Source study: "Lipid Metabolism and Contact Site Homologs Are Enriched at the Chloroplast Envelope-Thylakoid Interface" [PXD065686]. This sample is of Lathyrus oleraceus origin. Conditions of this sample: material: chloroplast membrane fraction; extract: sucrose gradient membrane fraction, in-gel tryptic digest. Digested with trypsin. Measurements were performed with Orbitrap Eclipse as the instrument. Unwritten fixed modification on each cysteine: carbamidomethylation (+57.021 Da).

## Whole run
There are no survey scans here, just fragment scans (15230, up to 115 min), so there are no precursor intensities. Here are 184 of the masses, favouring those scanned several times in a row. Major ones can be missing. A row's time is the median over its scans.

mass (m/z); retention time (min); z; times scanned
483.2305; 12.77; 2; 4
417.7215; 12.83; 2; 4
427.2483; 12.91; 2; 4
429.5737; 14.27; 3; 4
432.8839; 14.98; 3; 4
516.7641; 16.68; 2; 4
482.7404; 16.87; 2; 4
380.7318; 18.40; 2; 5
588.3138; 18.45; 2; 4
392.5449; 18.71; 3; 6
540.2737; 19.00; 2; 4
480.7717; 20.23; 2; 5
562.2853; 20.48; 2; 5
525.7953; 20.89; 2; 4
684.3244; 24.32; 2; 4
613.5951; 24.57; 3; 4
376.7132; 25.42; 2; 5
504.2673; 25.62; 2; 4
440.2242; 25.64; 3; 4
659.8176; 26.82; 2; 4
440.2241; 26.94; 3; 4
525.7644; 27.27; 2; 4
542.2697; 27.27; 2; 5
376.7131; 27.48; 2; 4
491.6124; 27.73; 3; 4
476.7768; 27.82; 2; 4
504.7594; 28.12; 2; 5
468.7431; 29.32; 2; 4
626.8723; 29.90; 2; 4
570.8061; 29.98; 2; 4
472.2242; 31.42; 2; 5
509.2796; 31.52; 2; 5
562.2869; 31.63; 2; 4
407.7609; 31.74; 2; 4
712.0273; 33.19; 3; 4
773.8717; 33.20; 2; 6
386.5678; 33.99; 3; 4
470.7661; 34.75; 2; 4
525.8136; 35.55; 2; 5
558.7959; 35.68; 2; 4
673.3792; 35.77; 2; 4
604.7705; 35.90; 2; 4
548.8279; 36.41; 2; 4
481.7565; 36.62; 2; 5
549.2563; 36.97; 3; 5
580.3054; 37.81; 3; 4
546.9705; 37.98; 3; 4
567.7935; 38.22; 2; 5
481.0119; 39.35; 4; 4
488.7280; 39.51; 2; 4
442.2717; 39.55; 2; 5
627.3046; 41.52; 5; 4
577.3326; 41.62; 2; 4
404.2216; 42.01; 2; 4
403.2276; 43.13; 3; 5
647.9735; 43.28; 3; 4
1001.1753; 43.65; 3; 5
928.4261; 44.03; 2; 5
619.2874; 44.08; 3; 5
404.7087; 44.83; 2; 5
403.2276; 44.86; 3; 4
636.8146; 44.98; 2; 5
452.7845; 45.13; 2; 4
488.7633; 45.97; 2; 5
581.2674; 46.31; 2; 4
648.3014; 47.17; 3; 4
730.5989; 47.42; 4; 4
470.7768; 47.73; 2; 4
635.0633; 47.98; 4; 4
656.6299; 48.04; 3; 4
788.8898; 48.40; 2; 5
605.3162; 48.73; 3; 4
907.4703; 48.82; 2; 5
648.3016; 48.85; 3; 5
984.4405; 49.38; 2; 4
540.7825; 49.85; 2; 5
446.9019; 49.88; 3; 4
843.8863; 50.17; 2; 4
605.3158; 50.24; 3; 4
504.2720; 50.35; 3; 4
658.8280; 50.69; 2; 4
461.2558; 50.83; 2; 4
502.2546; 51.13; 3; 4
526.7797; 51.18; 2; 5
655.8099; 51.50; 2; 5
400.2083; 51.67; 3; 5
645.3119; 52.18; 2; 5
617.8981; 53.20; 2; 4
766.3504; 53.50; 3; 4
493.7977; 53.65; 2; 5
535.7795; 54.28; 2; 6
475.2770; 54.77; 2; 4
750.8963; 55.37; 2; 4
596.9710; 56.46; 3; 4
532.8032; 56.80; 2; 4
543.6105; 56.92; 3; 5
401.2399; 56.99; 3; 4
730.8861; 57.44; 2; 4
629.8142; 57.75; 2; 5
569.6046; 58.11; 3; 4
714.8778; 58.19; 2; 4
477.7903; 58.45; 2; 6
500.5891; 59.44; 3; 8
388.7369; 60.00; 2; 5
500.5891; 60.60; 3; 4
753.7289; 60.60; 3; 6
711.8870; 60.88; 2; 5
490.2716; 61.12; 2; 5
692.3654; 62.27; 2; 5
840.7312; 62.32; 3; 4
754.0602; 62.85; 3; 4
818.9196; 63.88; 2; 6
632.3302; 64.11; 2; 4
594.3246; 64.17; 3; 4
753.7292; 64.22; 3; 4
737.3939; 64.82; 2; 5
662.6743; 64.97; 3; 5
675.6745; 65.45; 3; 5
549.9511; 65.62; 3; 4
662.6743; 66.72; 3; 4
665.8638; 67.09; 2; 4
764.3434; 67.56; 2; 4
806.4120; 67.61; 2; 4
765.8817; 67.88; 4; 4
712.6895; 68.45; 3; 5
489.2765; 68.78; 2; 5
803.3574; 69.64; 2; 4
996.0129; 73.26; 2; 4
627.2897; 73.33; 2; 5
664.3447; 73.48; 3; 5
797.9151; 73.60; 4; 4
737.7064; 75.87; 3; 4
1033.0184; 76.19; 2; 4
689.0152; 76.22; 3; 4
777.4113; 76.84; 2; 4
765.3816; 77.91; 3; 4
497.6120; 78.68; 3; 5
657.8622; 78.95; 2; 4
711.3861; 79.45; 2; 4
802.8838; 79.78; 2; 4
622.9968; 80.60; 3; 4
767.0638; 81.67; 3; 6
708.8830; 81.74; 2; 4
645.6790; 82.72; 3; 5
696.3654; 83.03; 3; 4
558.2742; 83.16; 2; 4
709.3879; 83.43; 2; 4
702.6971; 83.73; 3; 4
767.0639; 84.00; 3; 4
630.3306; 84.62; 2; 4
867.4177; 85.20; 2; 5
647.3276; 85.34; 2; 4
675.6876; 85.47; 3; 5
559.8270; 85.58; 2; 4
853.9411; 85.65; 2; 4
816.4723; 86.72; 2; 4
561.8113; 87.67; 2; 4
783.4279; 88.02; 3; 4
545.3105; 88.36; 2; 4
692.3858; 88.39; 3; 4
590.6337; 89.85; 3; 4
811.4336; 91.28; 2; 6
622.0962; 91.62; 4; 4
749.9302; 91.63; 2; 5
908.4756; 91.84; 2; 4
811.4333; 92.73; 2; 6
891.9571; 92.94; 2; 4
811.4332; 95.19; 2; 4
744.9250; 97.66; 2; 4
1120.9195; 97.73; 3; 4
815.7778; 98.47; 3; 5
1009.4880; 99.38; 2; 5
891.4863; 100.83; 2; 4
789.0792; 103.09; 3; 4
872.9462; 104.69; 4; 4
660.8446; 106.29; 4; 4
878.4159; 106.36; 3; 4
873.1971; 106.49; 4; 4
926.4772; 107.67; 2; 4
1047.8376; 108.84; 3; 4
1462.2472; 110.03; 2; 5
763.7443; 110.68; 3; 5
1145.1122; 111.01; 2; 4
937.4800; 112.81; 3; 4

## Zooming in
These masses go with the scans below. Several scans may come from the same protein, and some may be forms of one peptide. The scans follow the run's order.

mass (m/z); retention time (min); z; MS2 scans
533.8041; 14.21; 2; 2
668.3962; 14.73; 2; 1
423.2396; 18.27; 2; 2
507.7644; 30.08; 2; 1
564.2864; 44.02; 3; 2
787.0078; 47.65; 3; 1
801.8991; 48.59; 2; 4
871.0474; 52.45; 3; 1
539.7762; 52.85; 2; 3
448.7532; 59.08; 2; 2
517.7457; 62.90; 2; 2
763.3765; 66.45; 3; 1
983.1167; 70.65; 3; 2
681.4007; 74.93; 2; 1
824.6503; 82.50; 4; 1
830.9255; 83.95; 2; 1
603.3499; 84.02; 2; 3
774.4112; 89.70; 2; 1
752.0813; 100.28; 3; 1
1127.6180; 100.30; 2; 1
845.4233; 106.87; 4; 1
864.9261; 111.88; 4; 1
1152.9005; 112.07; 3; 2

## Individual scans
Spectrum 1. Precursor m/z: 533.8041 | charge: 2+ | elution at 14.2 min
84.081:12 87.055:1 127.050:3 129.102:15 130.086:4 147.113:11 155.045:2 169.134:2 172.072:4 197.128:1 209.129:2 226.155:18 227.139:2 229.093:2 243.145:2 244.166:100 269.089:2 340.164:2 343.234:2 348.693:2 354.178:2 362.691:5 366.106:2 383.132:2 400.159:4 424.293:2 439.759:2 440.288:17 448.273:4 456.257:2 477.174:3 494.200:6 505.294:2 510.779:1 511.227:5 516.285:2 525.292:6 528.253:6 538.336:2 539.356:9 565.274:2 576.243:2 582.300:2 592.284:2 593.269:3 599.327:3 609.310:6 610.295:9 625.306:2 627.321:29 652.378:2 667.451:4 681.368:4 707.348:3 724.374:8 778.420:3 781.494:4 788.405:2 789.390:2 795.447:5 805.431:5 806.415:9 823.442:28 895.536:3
Rank 1: GNNNKVPVPK 99%
Identified fragments: imm K-NH3 84.081; imm N 87.055; y1-H2O 129.102; y1-NH3 130.086; y1 147.113; b2-NH3 155.045; internal VP-CO 169.134; b2 172.072; internal VP 197.128; y2-H2O 226.155; y2-NH3 227.139; internal NN 229.093; internal NK 243.145; y2 244.166; b3-NH3 269.089; y3 343.234; b7-NH3 2+ 354.178; b7 2+ 362.691; b4-NH3 383.132; b4 400.159; internal KVPV 424.293; y8-NH3 2+ 439.759; y4 440.288; y8 2+ 448.273; internal NNKV 456.257; y9 2+ 505.294; b5-NH3 511.227; parent-NH3 2+ 525.292; b5 528.253; y5 539.356; a6 599.327; b6-H2O 609.310; b6-NH3 610.295; b6 627.321; y6 667.451; b7-NH3 707.348; b7 724.374; y7 781.494; a8 795.447; b8-H2O 805.431; b8-NH3 806.415; b8 823.442; y8 895.536

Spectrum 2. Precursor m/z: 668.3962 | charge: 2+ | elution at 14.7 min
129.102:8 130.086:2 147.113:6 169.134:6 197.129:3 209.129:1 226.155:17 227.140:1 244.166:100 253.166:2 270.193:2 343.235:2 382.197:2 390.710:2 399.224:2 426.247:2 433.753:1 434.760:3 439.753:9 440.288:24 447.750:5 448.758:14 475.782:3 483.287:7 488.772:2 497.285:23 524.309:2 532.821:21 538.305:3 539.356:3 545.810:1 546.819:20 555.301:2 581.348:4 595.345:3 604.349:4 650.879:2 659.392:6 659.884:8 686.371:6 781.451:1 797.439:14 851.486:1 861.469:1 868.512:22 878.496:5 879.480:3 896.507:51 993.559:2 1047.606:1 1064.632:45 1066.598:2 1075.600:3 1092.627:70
Relative to scan 1, the neutral mass is about 269.18 Da heavier. The peaks in common include scan 1's y1, y2, y3, y4 and y5. Moved by the same mass, divided by the ion's charge: scan 1's b5 to 797.439 (b7 here), b6 to 896.507 (b8 here), b7 to 993.559 (b9 here), b7 2+ to 497.285 (b9 2+ here), b8 to 1092.627 (b10 here).
Rank 1: LRGNNNKVPVPK 99%
Identified fragments: y1-H2O 129.102; y1-NH3 130.086; y1 147.113; internal VP-CO 169.134; internal VP 197.129; y2-H2O 226.155; y2-NH3 227.140; y2 244.166; b2-NH3 253.166; b2 270.193; y3 343.235; b7-NH3 2+ 390.710; b7 2+ 399.224; b8-H2O 2+ 439.753; y4 440.288; b8 2+ 448.758; b9-NH3 2+ 488.772; b9 2+ 497.285; b10-NH3 2+ 538.305; y5 539.356; b10 2+ 546.819; b5 555.301; b11 2+ 595.345; parent-H2O 2+ 659.392; parent-NH3 2+ 659.884; b7 797.439; a8 868.512; b8-H2O 878.496; b8-NH3 879.480; b8 896.507; b9 993.559; a10 1064.632; y10 1066.598; b10-NH3 1075.600; b10 1092.627

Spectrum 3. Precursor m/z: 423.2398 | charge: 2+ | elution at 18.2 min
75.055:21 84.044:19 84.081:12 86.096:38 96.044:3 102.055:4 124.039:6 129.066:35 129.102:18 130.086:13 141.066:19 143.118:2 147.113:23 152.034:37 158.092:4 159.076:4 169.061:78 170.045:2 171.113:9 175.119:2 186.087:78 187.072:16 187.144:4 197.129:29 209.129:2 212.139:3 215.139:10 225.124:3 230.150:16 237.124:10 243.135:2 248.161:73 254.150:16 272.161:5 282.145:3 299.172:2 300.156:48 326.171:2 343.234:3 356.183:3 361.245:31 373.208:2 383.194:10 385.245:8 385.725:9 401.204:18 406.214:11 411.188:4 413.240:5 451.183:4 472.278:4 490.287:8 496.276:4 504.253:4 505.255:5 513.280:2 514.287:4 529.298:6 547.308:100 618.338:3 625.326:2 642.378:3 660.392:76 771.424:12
Rank 1: GQIGEITK 99%
Identified fragments: imm E-H2O 84.044; imm K-NH3 84.081; imm L/I 86.096; imm E 102.055; y1-H2O 129.102; y1-NH3 130.086; internal IG-CO 143.118; y1 147.113; a2 158.092; internal GE-CO 159.076; b2-NH3 169.061; internal IG 171.113; b2 186.087; internal GE 187.072; internal IT-CO 187.144; internal IT-H2O 197.129; internal IT 215.139; internal EI-H2O 225.124; y2-H2O 230.150; internal EI 243.135; y2 248.161; b3-NH3 282.145; b3 299.172; internal IGE 300.156; y3-H2O 343.234; y3 361.245; y7-H2O 2+ 385.725; internal GEIT 401.204; internal IGEI 413.240; y4-H2O 472.278; y4 490.287; y5-H2O 529.298; y5 547.308; y6-H2O 642.378; y6 660.392; y7-NH3 771.424

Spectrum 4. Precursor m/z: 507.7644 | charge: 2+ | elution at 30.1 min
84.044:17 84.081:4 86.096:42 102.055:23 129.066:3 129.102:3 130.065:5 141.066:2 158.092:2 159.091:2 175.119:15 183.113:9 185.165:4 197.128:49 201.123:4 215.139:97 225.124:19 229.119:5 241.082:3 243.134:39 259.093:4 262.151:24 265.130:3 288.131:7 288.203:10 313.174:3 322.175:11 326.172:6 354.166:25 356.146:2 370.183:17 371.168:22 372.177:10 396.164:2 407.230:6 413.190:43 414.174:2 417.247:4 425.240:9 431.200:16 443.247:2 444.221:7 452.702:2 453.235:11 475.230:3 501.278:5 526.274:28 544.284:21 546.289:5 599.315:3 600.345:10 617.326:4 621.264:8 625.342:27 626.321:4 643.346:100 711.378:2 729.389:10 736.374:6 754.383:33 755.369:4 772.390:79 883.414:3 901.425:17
Rank 1: LQ[Deamidated]EPEKNR 99%
Identified fragments: imm E-H2O 84.044; imm K-NH3 84.081; imm L/I 86.096; imm E 102.055; y1-NH3 158.092; y1 175.119; a2 215.139; b2-H2O 225.124; internal Q[Deamidated]E-H2O 241.082; b2 243.134; internal Q[Deamidated]E 259.093; y5-H2O 2+ 313.174; y5 2+ 322.175; b3-H2O 354.166; b3 372.177; y3 417.247; y4 546.289; y5-H2O 625.342; y5-NH3 626.321; y5 643.346; y6-H2O 754.383; y6-NH3 755.369; y6 772.390; y7-H2O 883.414; y7 901.425

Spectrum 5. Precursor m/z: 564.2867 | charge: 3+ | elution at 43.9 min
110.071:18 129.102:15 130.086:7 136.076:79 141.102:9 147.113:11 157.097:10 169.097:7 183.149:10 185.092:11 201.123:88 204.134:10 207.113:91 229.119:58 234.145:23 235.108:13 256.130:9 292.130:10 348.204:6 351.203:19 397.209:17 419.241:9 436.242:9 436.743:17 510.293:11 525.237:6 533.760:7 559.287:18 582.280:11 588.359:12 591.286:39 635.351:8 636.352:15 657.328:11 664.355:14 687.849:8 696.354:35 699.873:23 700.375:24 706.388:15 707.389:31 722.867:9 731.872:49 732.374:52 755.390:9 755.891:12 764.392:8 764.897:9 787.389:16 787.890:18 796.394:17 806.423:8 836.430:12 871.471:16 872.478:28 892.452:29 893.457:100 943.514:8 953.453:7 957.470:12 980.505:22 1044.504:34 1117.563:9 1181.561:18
Rank 1: VEAPIHSSNVM[Oxidation]LYSK 99%
Identified fragments: imm H 110.071; y1-H2O 129.102; y1-NH3 130.086; imm Y 136.076; internal AP-CO 141.102; y1 147.113; internal AP 169.097; a2 201.123; b2 229.119; y2 234.145; internal PIH 348.204; b4 397.209; internal APIH 419.241; b5 510.293; b11-H2O 2+ 582.280; b11 2+ 591.286; y5 657.328; y12-CH4SO 2+ 664.355; y12 2+ 696.354; y13-CH4SO 2+ 699.873; y13-CH4SO 2+ isotope 700.375; y13-H2O 2+ 722.867; y13 2+ 731.872; y13 2+ isotope 732.374; y14-CH4SO 2+ 764.392; y14-CH4SO 2+ isotope 764.897; y14-H2O 2+ 787.389; y14-H2O 2+ isotope 787.890; y14 2+ 796.394; y8 957.470; y9-CH4SO 980.505; y9 1044.504; y10-CH4SO 1117.563; b11 1181.561

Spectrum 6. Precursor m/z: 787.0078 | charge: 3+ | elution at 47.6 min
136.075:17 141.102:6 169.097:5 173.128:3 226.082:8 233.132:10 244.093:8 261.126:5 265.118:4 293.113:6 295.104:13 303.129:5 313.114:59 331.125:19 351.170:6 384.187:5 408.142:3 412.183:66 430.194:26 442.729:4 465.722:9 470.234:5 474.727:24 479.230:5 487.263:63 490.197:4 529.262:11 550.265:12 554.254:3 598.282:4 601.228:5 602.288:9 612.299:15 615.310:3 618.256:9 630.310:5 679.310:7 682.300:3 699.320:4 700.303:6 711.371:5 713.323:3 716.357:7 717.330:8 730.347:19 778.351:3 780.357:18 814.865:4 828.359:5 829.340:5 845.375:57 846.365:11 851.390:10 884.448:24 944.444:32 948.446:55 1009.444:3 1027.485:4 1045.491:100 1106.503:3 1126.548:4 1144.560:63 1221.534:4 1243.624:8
Rank 1: M[Oxidation]LNDGAVEYEDGTPATEAQM[Oxidation]GK 99%
Identified fragments: imm Y 136.075; a2 233.132; internal DGA 244.093; b2 261.126; y3 351.170; internal YED 408.142; internal TEAQ 430.194; y9-CH4SO 2+ 442.729; y9-H2O 2+ 465.722; y9 2+ 474.727; y4 479.230; b4 490.197; y5 550.265; b6-CH4SO 554.254; internal PATEAQ 598.282; b6-NH3 601.228; y6-CH4SO 615.310; b6 618.256; y6 679.310; b7-H2O 699.320; b7-NH3 700.303; y7-CH4SO 716.357; b7 717.330; y7 780.357; b8-H2O 828.359; b8-NH3 829.340; b8 846.365; y8 851.390; y9-CH4SO 884.448; y9 948.446; y11 1106.503; y12 1221.534

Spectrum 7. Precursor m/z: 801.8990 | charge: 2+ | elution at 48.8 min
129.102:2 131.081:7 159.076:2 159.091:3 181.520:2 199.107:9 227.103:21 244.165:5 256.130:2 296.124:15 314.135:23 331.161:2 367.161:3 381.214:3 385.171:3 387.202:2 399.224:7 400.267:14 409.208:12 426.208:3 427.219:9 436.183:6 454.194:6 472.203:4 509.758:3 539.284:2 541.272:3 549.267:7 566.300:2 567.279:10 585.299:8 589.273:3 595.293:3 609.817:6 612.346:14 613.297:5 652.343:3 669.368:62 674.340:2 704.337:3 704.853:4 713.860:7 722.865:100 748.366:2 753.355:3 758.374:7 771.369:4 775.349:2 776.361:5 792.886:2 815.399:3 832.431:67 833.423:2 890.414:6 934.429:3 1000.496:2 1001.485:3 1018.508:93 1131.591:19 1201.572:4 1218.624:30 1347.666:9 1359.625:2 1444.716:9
Rank 1: SAPESIWYGPDRPK 99%
Identified fragments: y1-H2O 129.102; a2 131.081; b2 159.076; imm W 159.091; internal PE-CO 199.107; internal PE 227.103; y2 244.165; b3 256.130; internal PES-H2O 296.124; internal PES 314.135; b4-H2O 367.161; b4 385.171; internal SIW 387.202; y3 400.267; internal GPDR 426.208; internal PESI 427.219; b5-H2O 454.194; b5 472.203; y8 2+ 509.758; y9 2+ 566.300; b6-H2O 567.279; y10 2+ 609.817; y5 612.346; internal PESIW 613.297; y6-NH3 652.343; y6 669.368; y11 2+ 674.340; y12-H2O 2+ 713.860; y12 2+ 722.865; b7-H2O 753.355; b7 771.369; internal PESIWY 776.361; parent-H2O 2+ 792.886; y7-NH3 815.399; y7 832.431; b8 934.429; y8-H2O 1000.496; y8-NH3 1001.485; y8 1018.508; y9 1131.591; y10 1218.624; y11 1347.666; b12 1359.625; y12 1444.716

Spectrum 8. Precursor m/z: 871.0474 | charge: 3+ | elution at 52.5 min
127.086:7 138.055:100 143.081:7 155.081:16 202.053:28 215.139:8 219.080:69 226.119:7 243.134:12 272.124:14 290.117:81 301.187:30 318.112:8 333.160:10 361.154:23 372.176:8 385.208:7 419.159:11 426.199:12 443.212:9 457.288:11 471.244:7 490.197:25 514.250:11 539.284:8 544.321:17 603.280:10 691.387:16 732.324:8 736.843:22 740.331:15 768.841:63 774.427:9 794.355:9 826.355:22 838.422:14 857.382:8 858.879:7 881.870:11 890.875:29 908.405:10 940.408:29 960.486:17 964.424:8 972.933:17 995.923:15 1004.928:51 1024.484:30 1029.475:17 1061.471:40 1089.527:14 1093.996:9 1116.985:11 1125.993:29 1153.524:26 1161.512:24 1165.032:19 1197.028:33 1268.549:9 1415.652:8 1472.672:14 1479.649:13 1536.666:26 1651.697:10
Rank 1: AM[Oxidation]AAEIEVEDGPNDEGEM[Oxidation]FSRPGK 99%
Identified fragments: internal AA 143.081; b2-CH4SO 155.081; internal EI-CO 215.139; b2 219.080; b3-CH4SO 226.119; internal EI 243.134; internal AAE 272.124; b3 290.117; y3 301.187; a4 333.160; b4 361.154; internal EIE 372.176; internal AAEI 385.208; internal M[Oxidation]AAE 419.159; b5-CH4SO 426.199; internal AEIE 443.212; y4 457.288; internal EIEV 471.244; b5 490.197; b6-CH4SO 539.284; y5 544.321; b6 603.280; y6 691.387; b7 732.324; y14-CH4SO 2+ 736.843; y13 2+ 740.331; y14 2+ 768.841; y7-CH4SO 774.427; y15-CH4SO 2+ 794.355; y15 2+ 826.355; y7 838.422; y16-CH4SO 2+ 858.879; y16-H2O 2+ 881.870; y16 2+ 890.875; y17-CH4SO 2+ 908.405; y17 2+ 940.408; y9-CH4SO 960.486; y18-CH4SO 2+ 972.933; y18-H2O 2+ 995.923; y18 2+ 1004.928; y9 1024.484; y19-CH4SO 2+ 1029.475; y19 2+ 1061.471; y10-CH4SO 1089.527; y20-CH4SO 2+ 1093.996; y20-H2O 2+ 1116.985; y20 2+ 1125.993; y10 1153.524; y21 2+ 1161.512; y22-CH4SO 2+ 1165.032; y22 2+ 1197.028; y11 1268.549; y13-CH4SO 1415.652; y14-CH4SO 1472.672; y13 1479.649; y14 1536.666; y15 1651.697

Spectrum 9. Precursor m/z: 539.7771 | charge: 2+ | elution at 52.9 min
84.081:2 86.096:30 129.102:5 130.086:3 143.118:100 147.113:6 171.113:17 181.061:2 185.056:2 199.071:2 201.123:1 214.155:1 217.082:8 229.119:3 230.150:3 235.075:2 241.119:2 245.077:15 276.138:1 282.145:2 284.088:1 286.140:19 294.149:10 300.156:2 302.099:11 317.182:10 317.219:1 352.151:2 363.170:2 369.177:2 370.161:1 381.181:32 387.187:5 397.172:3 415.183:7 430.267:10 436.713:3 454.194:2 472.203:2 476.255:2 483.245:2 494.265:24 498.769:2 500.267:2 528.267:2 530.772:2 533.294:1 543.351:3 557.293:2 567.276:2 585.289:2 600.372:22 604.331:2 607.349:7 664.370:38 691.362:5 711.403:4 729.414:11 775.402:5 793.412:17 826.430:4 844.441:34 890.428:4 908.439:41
Rank 1: GLDEGLLSM[Oxidation]K 99%
Identified fragments: imm K-NH3 84.081; imm L/I 86.096; y1-H2O 129.102; y1-NH3 130.086; a2 143.118; y1 147.113; b2 171.113; internal LS 201.123; internal DE-CO 217.082; internal LD 229.119; y2-CH4SO 230.150; internal SM[Oxidation] 235.075; internal DE 245.077; y2-H2O 276.138; internal EGL-H2O 282.145; internal DEG-H2O 284.088; b3 286.140; y2 294.149; internal EGL 300.156; internal DEG 302.099; y3-CH4SO 317.182; y3-H2O 363.170; y3 381.181; a4 387.187; b4-H2O 397.172; b4 415.183; y4-CH4SO 430.267; b5-H2O 454.194; b5 472.203; y4-H2O 476.255; y4 494.265; parent-H2O 2+ 530.772; y5-CH4SO 543.351; a6 557.293; b6-H2O 567.276; b6 585.289; y6-CH4SO 600.372; y5 607.349; y6 664.370; y7-CH4SO 729.414; y7-H2O 775.402; y7 793.412; y8-CH4SO 844.441; y8-H2O 890.428; y8 908.439

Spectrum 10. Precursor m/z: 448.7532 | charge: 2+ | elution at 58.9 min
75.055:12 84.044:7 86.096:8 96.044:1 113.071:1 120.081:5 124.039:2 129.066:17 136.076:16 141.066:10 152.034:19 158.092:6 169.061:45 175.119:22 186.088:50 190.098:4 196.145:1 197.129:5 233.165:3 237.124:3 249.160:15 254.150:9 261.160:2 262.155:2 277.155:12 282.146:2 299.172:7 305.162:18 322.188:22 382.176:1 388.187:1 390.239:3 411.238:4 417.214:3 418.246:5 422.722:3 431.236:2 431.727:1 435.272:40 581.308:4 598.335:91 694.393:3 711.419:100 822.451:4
Rank 1: GQLYIFR 99%
Identified fragments: imm Q-NH3 84.044; imm L/I 86.096; imm F 120.081; imm Y 136.076; a2 158.092; b2-NH3 169.061; y1 175.119; b2 186.088; internal IF-CO 233.165; internal LY-CO 249.160; internal IF 261.160; internal LY 277.155; b3-NH3 282.146; b3 299.172; y2-NH3 305.162; y2 322.188; internal LYI 390.239; y3-NH3 418.246; y3 435.272; y4-NH3 581.308; y4 598.335; y5-NH3 694.393; y5 711.419; y6-NH3 822.451

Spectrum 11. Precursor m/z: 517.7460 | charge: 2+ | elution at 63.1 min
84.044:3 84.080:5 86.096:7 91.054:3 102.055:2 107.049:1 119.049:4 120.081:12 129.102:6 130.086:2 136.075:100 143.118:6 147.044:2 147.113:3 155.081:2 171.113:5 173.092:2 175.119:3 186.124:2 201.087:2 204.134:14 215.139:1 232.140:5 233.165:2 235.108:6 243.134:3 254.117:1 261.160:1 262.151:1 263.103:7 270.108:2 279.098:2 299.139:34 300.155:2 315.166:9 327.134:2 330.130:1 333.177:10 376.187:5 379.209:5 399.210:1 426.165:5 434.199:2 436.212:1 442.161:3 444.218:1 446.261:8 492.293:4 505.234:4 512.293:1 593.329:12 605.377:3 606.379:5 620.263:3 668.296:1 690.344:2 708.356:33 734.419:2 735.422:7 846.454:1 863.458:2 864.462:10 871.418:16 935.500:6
Rank 1: YYDFLEGK 99%
Identified fragments: imm E-H2O 84.044; imm K-NH3 84.080; imm L/I 86.096; imm E 102.055; imm F 120.081; y1-H2O 129.102; y1-NH3 130.086; imm Y 136.075; y1 147.113; y2-H2O 186.124; y2 204.134; internal LE-CO 215.139; internal FL-CO 233.165; internal DF-CO 235.108; internal LE 243.134; internal FL 261.160; internal DF 263.103; internal YD 279.098; a2 299.139; y3-H2O 315.166; b2 327.134; y3 333.177; internal DFL 376.187; internal YDF 426.165; y7 2+ 436.212; b3 442.161; y4 446.261; y5 593.329; y6-H2O 690.344; y6 708.356; y7 871.418
Looks chimeric with: VAEELIFGR (2+), giving b2 171.113; y1 175.119; y2 232.140; b3 300.155; y3 379.209; y4 492.293; y5 605.377; y6 734.419; y7 863.458

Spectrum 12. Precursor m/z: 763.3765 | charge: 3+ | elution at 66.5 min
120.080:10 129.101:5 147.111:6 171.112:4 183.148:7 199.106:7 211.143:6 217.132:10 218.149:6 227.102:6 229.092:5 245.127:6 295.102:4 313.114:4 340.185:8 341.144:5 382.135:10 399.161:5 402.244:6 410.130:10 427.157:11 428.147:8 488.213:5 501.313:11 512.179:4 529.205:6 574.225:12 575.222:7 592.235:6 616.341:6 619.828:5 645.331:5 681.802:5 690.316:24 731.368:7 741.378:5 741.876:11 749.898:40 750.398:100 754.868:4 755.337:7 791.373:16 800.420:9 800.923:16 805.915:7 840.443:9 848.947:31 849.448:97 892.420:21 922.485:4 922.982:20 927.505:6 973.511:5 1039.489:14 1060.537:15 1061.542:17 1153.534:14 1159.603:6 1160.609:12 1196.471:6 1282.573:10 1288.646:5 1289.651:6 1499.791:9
Rank 1: ESNNFPTPLEVSNKDDVAVGR 99%
Identified fragments: imm F 120.080; b3-H2O 313.114; internal PLE 340.185; y4 402.244; b4-H2O 427.157; y5 501.313; b5-H2O 574.225; b5 592.235; y6 616.341; y7 731.368; y14-NH3 2+ 741.378; y14 2+ 749.898; y15 2+ 800.420; y15 2+ isotope 800.923; y16 2+ 848.947; y17 2+ 922.485; y9 973.511; y10 1060.537; y10 isotope 1061.542; y11 1159.603; y12 1288.646; y12 isotope 1289.651

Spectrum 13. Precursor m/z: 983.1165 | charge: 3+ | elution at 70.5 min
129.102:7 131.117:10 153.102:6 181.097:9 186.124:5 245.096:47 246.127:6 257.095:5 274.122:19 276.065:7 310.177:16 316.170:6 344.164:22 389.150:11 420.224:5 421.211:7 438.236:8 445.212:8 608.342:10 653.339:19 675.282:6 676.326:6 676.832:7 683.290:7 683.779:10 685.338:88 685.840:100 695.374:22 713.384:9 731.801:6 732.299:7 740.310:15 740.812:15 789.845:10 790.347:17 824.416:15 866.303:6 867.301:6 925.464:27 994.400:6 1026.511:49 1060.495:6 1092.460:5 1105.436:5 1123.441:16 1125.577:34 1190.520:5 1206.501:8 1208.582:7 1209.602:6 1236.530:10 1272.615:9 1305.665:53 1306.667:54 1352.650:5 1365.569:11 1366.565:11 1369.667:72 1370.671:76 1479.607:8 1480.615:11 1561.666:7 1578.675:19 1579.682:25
Rank 1: LCDSTCEKELENVPM[Oxidation]VTTESGLQYK 99%
Identified fragments: y1-H2O 129.102; internal PM[Oxidation] 245.096; a2 246.127; b2 274.122; internal CD 276.065; y2 310.177; internal VPM[Oxidation] 344.164; b3 389.150; y3-H2O 420.224; y3-NH3 421.211; y3 438.236; internal PM[Oxidation]VT 445.212; y5 608.342; y12-CH4SO 2+ 653.339; b11 2+ 683.290; y12 2+ 685.338; y12 2+ isotope 685.840; y6 695.374; b12-NH3 2+ 731.801; b12-NH3 2+ isotope 732.299; b12 2+ 740.310; b12 2+ isotope 740.812; b13 2+ 789.845; b13 2+ isotope 790.347; y7 824.416; b7 866.303; b7 isotope 867.301; y8 925.464; b8 994.400; y9 1026.511; b9-H2O 1105.436; b9 1123.441; y10 1125.577; b10 1236.530; y11 1272.615; y12-CH4SO 1305.665; y12-CH4SO isotope 1306.667; y12-NH3 1352.650; b11 1365.569; b11 isotope 1366.565; y12 1369.667; y12 isotope 1370.671; b12 1479.607; b12 isotope 1480.615; b13-NH3 1561.666; b13 1578.675; b13 isotope 1579.682

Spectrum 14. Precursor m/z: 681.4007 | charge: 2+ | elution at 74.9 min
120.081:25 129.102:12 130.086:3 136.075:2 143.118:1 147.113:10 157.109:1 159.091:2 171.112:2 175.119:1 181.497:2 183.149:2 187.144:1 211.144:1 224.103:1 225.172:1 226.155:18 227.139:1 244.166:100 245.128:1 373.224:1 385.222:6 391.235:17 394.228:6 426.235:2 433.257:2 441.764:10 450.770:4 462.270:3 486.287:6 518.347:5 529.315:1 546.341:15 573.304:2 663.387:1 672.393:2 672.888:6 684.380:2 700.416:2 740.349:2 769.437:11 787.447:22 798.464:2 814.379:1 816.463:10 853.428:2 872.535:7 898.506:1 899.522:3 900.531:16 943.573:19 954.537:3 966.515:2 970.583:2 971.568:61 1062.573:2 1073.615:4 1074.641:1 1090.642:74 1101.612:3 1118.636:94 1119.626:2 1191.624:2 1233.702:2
Rank 1: RLYIPGSLAFPK 99%
Identified fragments: imm F 120.081; y1-H2O 129.102; y1-NH3 130.086; imm Y 136.075; y1 147.113; internal IP-CO 183.149; internal IP 211.144; y2-H2O 226.155; y2-NH3 227.139; y2 244.166; internal FP 245.128; y3-H2O 373.224; b7-H2O 2+ 385.222; y3 391.235; b7 2+ 394.228; internal PGSLA 426.235; b3 433.257; b8-H2O 2+ 441.764; b8 2+ 450.770; y4 462.270; b9 2+ 486.287; a4 518.347; b4-NH3 529.315; b4 546.341; internal PGSLAF 573.304; parent-H2O 2+ 672.393; parent-NH3 2+ 672.888; b6 700.416; b7-H2O 769.437; b7 787.447; y8 816.463; a8 872.535; b8 900.531; a9 943.573; b9-NH3 954.537; b9 971.568; a10 1090.642; b10-NH3 1101.612; b10 1118.636

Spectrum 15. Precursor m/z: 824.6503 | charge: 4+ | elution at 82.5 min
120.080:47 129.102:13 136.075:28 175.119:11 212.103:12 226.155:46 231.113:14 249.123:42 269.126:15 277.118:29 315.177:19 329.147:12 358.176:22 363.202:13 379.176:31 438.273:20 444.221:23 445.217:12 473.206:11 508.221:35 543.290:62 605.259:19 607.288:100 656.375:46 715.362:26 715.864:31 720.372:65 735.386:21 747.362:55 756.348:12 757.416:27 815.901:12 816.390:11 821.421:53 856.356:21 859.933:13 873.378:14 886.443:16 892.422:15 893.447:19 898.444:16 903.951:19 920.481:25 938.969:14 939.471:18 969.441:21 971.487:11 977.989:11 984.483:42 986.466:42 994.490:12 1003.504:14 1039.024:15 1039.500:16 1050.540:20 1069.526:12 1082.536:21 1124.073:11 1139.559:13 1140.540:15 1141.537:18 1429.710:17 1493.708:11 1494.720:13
Rank 1: EFVDNPNGLFSAQASPKPPPAM[Oxidation]YTIVEGM[Oxidation]R 90%
Identified fragments: imm F 120.080; imm Y 136.075; y1 175.119; internal NP 212.103; internal PK 226.155; a2 249.123; internal PNG 269.126; b2 277.118; y3-CH4SO 315.177; internal VDN 329.147; b3-H2O 358.176; internal PPPA 363.202; y3 379.176; y4-CH4SO 444.221; b4-H2O 473.206; y4 508.221; y5-CH4SO 543.290; b5 605.259; y5 607.288; y6-CH4SO 656.375; y13-CH4SO 2+ 715.362; y13-CH4SO 2+ isotope 715.864; y6 720.372; y13 2+ 747.362; y7 821.421; b8-NH3 856.356; y15 2+ 859.933; b8 873.378; y8-CH4SO 920.481; y17 2+ 938.969; y17 2+ isotope 939.471; b9-NH3 969.441; y8 984.483; b9 986.466; y18-NH3 2+ 994.490; y13-CH4SO 1429.710; y13 1493.708; y13 isotope 1494.720

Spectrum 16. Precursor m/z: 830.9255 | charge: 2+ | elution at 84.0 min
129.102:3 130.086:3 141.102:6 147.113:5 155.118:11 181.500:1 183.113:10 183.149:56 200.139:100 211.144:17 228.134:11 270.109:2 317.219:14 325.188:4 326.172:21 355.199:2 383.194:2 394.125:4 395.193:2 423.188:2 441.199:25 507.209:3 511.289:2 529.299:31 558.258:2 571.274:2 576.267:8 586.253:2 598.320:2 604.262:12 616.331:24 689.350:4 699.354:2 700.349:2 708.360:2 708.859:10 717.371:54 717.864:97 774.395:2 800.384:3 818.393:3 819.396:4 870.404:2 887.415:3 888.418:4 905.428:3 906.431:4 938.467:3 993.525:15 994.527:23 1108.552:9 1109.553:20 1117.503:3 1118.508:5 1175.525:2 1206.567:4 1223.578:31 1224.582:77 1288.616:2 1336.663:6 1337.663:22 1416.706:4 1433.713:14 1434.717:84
Rank 1: NIPIDDYLTSPDGLK 99%
Identified fragments: y1-H2O 129.102; y1-NH3 130.086; y1 147.113; a2 200.139; b2 228.134; internal PDG 270.109; y3 317.219; b3 325.188; internal PID 326.172; internal PDGL 383.194; internal DDY 394.125; internal PIDD 441.199; internal IDDY 507.209; y5-H2O 511.289; y5 529.299; y6-H2O 598.320; internal PIDDY 604.262; y6 616.331; y7-NH3 700.349; y13-H2O 2+ 708.360; y7 717.371; y9 993.525; y10 1108.552; y11 1223.578; y12 1336.663; y13 1433.713

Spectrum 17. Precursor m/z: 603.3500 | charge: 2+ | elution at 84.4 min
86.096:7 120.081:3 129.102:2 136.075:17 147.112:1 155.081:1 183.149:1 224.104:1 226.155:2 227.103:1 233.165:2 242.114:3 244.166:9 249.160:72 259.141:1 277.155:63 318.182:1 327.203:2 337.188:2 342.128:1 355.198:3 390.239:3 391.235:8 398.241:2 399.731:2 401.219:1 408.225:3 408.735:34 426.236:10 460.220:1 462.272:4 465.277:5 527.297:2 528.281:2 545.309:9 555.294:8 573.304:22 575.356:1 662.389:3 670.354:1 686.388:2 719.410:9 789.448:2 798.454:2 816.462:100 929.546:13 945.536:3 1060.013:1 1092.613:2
Relative to scan 14, the neutral mass is about 156.10 Da lighter. The peaks in common include that scan's y1, y2, y3, y4 and y8. Moved by the same mass: scan 14's b3 to 277.155 (b2 here), b4 to 390.239 (b3 here).
Rank 1: LYIPGSLAFPK 99%
Identified fragments: imm L/I 86.096; imm F 120.081; y1-H2O 129.102; imm Y 136.075; y1 147.112; internal PG 155.081; internal PGS-H2O 224.104; y2-H2O 226.155; internal PGS 242.114; y2 244.166; a2 249.160; b2-H2O 259.141; b2 277.155; internal IPGS 355.198; b3 390.239; y3 391.235; y8-H2O 2+ 399.731; y8 2+ 408.735; internal PGSLA 426.236; y4 462.272; y9 2+ 465.277; internal PGSLAF 573.304; y5 575.356; y6 662.389; y7 719.410; y8-H2O 798.454; y8 816.462; y9 929.546; y10 1092.613

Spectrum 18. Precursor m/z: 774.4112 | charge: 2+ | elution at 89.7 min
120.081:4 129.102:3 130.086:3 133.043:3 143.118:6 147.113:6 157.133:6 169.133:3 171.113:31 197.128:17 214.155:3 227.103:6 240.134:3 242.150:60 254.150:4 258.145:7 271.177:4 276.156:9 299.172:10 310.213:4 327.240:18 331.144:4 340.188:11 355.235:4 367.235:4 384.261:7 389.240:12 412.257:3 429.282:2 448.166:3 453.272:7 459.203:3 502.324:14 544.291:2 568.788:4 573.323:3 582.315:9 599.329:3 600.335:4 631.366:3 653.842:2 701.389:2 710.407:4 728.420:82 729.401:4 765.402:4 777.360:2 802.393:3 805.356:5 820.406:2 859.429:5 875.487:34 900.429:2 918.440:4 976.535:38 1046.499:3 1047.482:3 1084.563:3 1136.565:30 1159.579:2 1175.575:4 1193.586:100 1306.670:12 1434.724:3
Rank 1: LGALGCTFPELLEK 99%
Identified fragments: imm F 120.081; y1-H2O 129.102; y1-NH3 130.086; imm C(cam) 133.043; a2 143.118; y1 147.113; b2 171.113; a3 214.155; internal PE 227.103; b3 242.150; y2-H2O 258.145; y2 276.156; internal GALG 299.172; a4 327.240; internal LGC 331.144; internal PEL 340.188; b4 355.235; a5 384.261; y3 389.240; b5 412.257; internal PELL 453.272; y4 502.324; y9 2+ 568.788; internal PELLE 582.315; y5 631.366; y11 2+ 653.842; y6-H2O 710.407; y6 728.420; parent-H2O 2+ 765.402; b8-H2O 802.393; b8 820.406; y7 875.487; y8 976.535; b10 1046.499; y9 1136.565; b11 1159.579; y10-H2O 1175.575; y10 1193.586; y11 1306.670; y13 1434.724

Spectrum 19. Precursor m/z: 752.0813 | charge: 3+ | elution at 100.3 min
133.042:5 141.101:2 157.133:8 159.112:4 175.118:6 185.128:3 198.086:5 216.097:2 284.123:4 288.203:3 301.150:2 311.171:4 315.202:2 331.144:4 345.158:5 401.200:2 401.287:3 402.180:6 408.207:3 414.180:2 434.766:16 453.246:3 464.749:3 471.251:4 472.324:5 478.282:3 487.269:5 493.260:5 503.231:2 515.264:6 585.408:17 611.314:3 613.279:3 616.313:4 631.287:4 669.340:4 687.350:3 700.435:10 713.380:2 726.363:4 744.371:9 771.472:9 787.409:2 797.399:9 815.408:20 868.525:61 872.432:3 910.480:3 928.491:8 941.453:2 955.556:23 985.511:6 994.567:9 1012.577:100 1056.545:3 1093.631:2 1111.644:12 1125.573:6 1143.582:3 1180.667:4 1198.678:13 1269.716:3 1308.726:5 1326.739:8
Rank 1: ALCGLTAGAIGASVGSPADLALIR 99%
Identified fragments: imm C(cam) 133.042; a2 157.133; y1 175.118; b2 185.128; internal GAS-H2O 198.086; internal GAS 216.097; internal PAD 284.123; y2 288.203; internal TAGA 301.150; internal LCG 331.144; b3 345.158; y3 401.287; b4 402.180; y8 2+ 434.766; y4 472.324; y9 2+ 478.282; a5 487.269; b5 515.264; y5 585.408; b6 616.313; b7-H2O 669.340; b7 687.350; y6 700.435; b8-H2O 726.363; b8 744.371; y7 771.472; a9 787.409; b9-H2O 797.399; b9 815.408; y8 868.525; b10-H2O 910.480; b10 928.491; y9 955.556; b11 985.511; y10-H2O 994.567; y10 1012.577; b12 1056.545; y11-H2O 1093.631; y11 1111.644; b13-H2O 1125.573; b13 1143.582; y12-H2O 1180.667; y12 1198.678; y13 1269.716; y14-H2O 1308.726; y14 1326.739

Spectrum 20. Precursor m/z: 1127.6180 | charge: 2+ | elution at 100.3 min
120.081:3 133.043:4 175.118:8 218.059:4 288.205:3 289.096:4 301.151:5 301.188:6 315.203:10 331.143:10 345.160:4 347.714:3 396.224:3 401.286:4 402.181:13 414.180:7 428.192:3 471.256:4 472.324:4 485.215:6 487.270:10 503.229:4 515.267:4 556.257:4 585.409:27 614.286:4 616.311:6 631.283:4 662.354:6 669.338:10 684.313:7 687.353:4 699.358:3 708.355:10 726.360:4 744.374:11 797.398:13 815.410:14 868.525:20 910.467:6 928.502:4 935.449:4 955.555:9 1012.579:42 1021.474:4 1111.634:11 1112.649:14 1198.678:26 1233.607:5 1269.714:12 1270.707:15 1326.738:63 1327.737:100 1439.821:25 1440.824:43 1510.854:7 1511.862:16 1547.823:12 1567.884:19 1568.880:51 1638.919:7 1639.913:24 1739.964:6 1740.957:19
Same neutral mass as scan 19, at another charge and at about the same time. Recurring here: scan 19's y5, y8, y9, y10, y11, y12, y13 and y14.
Rank 1: ALCGLTAGAIGASVGSPADLALIR 99%
Identified fragments: imm C(cam) 133.043; y1 175.118; internal CG 218.059; y2 288.205; internal TAGA 301.151; internal LCG 331.143; b3 345.160; y3 401.286; b4 402.181; y4 472.324; a5 487.270; b5 515.267; y5 585.409; b6 616.311; b7-H2O 669.338; b7 687.353; b8-H2O 726.360; b8 744.374; b9-H2O 797.398; b9 815.410; y8 868.525; b10 928.502; y9 955.555; y10 1012.579; y11 1111.634; y12 1198.678; y13 1269.714; y13 isotope 1270.707; y14 1326.738; y14 isotope 1327.737; y15 1439.821; y16 1510.854; y17 1567.884; y18 1638.919; y19 1739.964

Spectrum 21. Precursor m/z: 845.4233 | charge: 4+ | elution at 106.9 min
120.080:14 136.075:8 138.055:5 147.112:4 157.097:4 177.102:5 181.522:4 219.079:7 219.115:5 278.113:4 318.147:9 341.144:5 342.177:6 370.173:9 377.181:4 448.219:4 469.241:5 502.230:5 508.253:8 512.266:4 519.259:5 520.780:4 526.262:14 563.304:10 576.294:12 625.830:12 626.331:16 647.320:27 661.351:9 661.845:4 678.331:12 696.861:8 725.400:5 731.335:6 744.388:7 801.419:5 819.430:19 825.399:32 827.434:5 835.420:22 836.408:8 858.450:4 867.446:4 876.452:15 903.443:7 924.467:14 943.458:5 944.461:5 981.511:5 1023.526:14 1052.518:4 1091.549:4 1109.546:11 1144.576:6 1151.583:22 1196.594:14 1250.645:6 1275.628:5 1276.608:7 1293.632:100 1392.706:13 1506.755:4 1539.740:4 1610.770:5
Rank 1: VGQGPSPPVGFQVAANYVAM[Oxidation]VPSGQVFDSSLEK 99%
Identified fragments: imm F 120.080; imm Y 136.075; y1 147.112; b2 157.097; internal AM[Oxidation] 219.079; internal NY 278.113; internal VAM[Oxidation] 318.147; b4 342.177; internal QGPS 370.173; internal NYV 377.181; internal ANYV 448.219; internal PSGQV 469.241; b6-H2O 508.253; b6 526.262; y5 563.304; internal PPVGFQ 626.331; y12 2+ 647.320; y6 678.331; y13 2+ 696.861; b9-H2O 801.419; b9 819.430; y7 825.399; b10-H2O 858.450; b10 876.452; y8 924.467; b11 1023.526; y9 1052.518; y10 1109.546; b12 1151.583; b13 1250.645; y12-H2O 1275.628; y12-NH3 1276.608; y12 1293.632; b16 1506.755; y14 1539.740; y15 1610.770

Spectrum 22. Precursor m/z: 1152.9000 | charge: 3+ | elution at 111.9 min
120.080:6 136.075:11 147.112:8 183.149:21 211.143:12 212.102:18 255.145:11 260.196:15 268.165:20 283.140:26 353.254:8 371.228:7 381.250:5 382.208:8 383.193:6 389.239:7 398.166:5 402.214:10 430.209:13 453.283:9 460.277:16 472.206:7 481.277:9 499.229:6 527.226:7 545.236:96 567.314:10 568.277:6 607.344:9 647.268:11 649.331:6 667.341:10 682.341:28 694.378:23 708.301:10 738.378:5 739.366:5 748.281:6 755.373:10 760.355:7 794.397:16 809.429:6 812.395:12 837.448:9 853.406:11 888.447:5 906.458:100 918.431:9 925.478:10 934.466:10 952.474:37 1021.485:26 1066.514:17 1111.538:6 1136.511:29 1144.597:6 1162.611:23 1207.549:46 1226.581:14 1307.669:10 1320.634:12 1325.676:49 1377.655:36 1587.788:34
Rank 1: VGGGPLGEGLDPLYPGGAFDPLGLADDPDSFAELK 99%
Identified fragments: imm F 120.080; imm Y 136.075; y1 147.112; internal PL-CO 183.149; internal PL 211.143; internal GGP 212.102; y2 260.196; internal GPL 268.165; internal PGGA 283.140; y3-H2O 371.228; internal PLGL 381.250; internal GLDP 383.193; y3 389.239; internal PGGAF 430.209; a6 453.283; y4 460.277; b6 481.277; internal PGGAFD 545.236; internal PLGEGL 567.314; y5 607.344; internal PDSFAE 647.268; b8-H2O 649.331; b8 667.341; y6 694.378; y15 2+ 794.397; b10 837.448; y8-H2O 888.447; y8 906.458; b11-H2O 934.466; b11 952.474; y9 1021.485; y21 2+ 1066.514; y10 1136.511; b13-H2O 1144.597; b13 1162.611; y11 1207.549; b14-H2O 1307.669; y12 1320.634; b14 1325.676; y13 1377.655; y15 1587.788

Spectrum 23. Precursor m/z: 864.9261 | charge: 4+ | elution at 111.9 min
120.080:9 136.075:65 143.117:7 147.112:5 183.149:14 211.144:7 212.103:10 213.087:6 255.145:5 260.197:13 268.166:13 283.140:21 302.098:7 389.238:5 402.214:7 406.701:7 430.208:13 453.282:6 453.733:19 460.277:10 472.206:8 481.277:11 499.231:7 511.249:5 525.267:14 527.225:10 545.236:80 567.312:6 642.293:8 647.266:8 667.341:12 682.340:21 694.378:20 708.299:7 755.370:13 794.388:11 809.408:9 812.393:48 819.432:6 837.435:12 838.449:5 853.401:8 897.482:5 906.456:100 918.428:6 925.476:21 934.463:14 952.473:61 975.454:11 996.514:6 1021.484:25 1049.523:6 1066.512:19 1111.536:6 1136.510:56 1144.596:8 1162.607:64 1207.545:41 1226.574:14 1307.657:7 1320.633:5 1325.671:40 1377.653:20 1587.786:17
The same neutral mass as scan 22, in a different charge state and at about the same time. Recurring here: that scan's y8, y9, y10, y11, y12, y13, y15 and y21 2+.
Rank 1: VGGGPLGEGLDPLYPGGAFDPLGLADDPDSFAELK 99%
Identified fragments: imm F 120.080; imm Y 136.075; y1 147.112; internal PL-CO 183.149; internal PL 211.144; internal GGP 212.103; internal DP 213.087; y2 260.197; internal GPL 268.166; internal PGGA 283.140; internal ADD 302.098; y3 389.238; internal PGGAF 430.208; a6 453.282; y8 2+ 453.733; y4 460.277; b6 481.277; y9 2+ 511.249; internal PGGAFD 545.236; internal PLGEGL 567.312; internal PDSFAE 647.266; b8 667.341; y6 694.378; y7 809.408; b10-H2O 819.432; y8 906.456; b11-H2O 934.463; b11 952.473; y9 1021.484; b12 1049.523; y21 2+ 1066.512; y10 1136.510; b13-H2O 1144.596; b13 1162.607; y11 1207.545; b14-H2O 1307.657; y12 1320.633; b14 1325.671; y13 1377.653; y15 1587.786

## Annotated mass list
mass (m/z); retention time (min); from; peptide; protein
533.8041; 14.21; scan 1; GNNNKVPVPK; Uncharacterized protein (A0A9D5B7S8)
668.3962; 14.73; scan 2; LRGNNNKVPVPK; Uncharacterized protein (A0A9D5B7S8)
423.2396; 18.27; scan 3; GQIGEITK; RPL24
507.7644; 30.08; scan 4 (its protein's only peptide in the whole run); LQ[Deamidated]EPEKNR; RNA helicase (A0A9D4VYH1) (rests on one peptide)
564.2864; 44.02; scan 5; VEAPIHSSNVM[Oxidation]LYSK; RPL24
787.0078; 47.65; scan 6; M[Oxidation]LNDGAVEYEDGTPATEAQM[Oxidation]GK; Cytochrome c domain-containing protein (A0A9D5GVW0)
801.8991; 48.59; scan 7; SAPESIWYGPDRPK; CAB215
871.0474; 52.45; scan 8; AM[Oxidation]AAEIEVEDGPNDEGEM[Oxidation]FSRPGK; Cytochrome c domain-containing protein (A0A9D5GVW0)
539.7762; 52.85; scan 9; GLDEGLLSM[Oxidation]K; peptidylprolyl isomerase (A0A9D4VVT5)
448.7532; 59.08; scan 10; GQLYIFR; peptidylprolyl isomerase (A0A9D4VVT5)
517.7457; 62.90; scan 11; YYDFLEGK; peptidylprolyl isomerase (A0A9D4WL78)
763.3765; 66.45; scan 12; ESNNFPTPLEVSNKDDVAVGR; aspartate-semialdehyde dehydrogenase (A0A9D4VFF3)
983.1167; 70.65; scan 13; LCDSTCEKELENVPM[Oxidation]VTTESGLQYK; peptidylprolyl isomerase (A0A9D4VVT5)
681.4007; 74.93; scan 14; RLYIPGSLAFPK; peptidylprolyl isomerase (A0A9D4VVT5)
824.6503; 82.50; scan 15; EFVDNPNGLFSAQASPKPPPAM[Oxidation]YTIVEGM[Oxidation]R; peptidylprolyl isomerase (A0A9D4WL78)
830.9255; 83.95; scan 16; NIPIDDYLTSPDGLK; peptidylprolyl isomerase (A0A9D4WL78)
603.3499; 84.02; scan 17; LYIPGSLAFPK; peptidylprolyl isomerase (A0A9D4VVT5)
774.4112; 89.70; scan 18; LGALGCTFPELLEK; CAB215
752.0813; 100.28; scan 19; ALCGLTAGAIGASVGSPADLALIR; Uncharacterized protein (A0A9D4ZU85)
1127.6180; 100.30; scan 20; ALCGLTAGAIGASVGSPADLALIR; Uncharacterized protein (A0A9D4ZU85)
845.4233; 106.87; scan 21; VGQGPSPPVGFQVAANYVAM[Oxidation]VPSGQVFDSSLEK; peptidylprolyl isomerase (A0A9D4VVT5)
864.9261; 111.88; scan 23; VGGGPLGEGLDPLYPGGAFDPLGLADDPDSFAELK; CAB215
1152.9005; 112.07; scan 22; VGGGPLGEGLDPLYPGGAFDPLGLADDPDSFAELK; CAB215

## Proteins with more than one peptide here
- Scans 1 and 2: 2 peptides of Uncharacterized protein (KIW84_024496, A0A9D5B7S8). These scans cover residues 152-163 of its 172 residues.
- Scans 3 and 5: 2 peptides of Large ribosomal subunit protein uL24c (RPL24, P11893). These scans cover residues 88-95 and 129-143 of its 194 residues.
- Scans 6 and 8: 2 peptides of Cytochrome c domain-containing protein (KIW84_012175, A0A9D5GVW0). These scans cover residues 117-140 and 217-238 of its 295 residues.
- Scans 7, 18, 22 and 23: 3 peptides of Chlorophyll a-b binding protein 215, chloroplastic (CAB215, P27520). These scans cover residues 43-56, 107-120 and 176-210 of its 265 residues.
- Scans 9, 10, 13, 14, 17 and 21: 6 peptides of peptidylprolyl isomerase (KIW84_075613, A0A9D4VVT5). These scans cover residues 96-120, 124-163, 172-181 and 187-198 of its 232 residues.
- Scans 11, 15 and 16: 3 peptides of peptidylprolyl isomerase (KIW84_050279, A0A9D4WL78). These scans cover residues 90-112 and 169-198 of its 239 residues.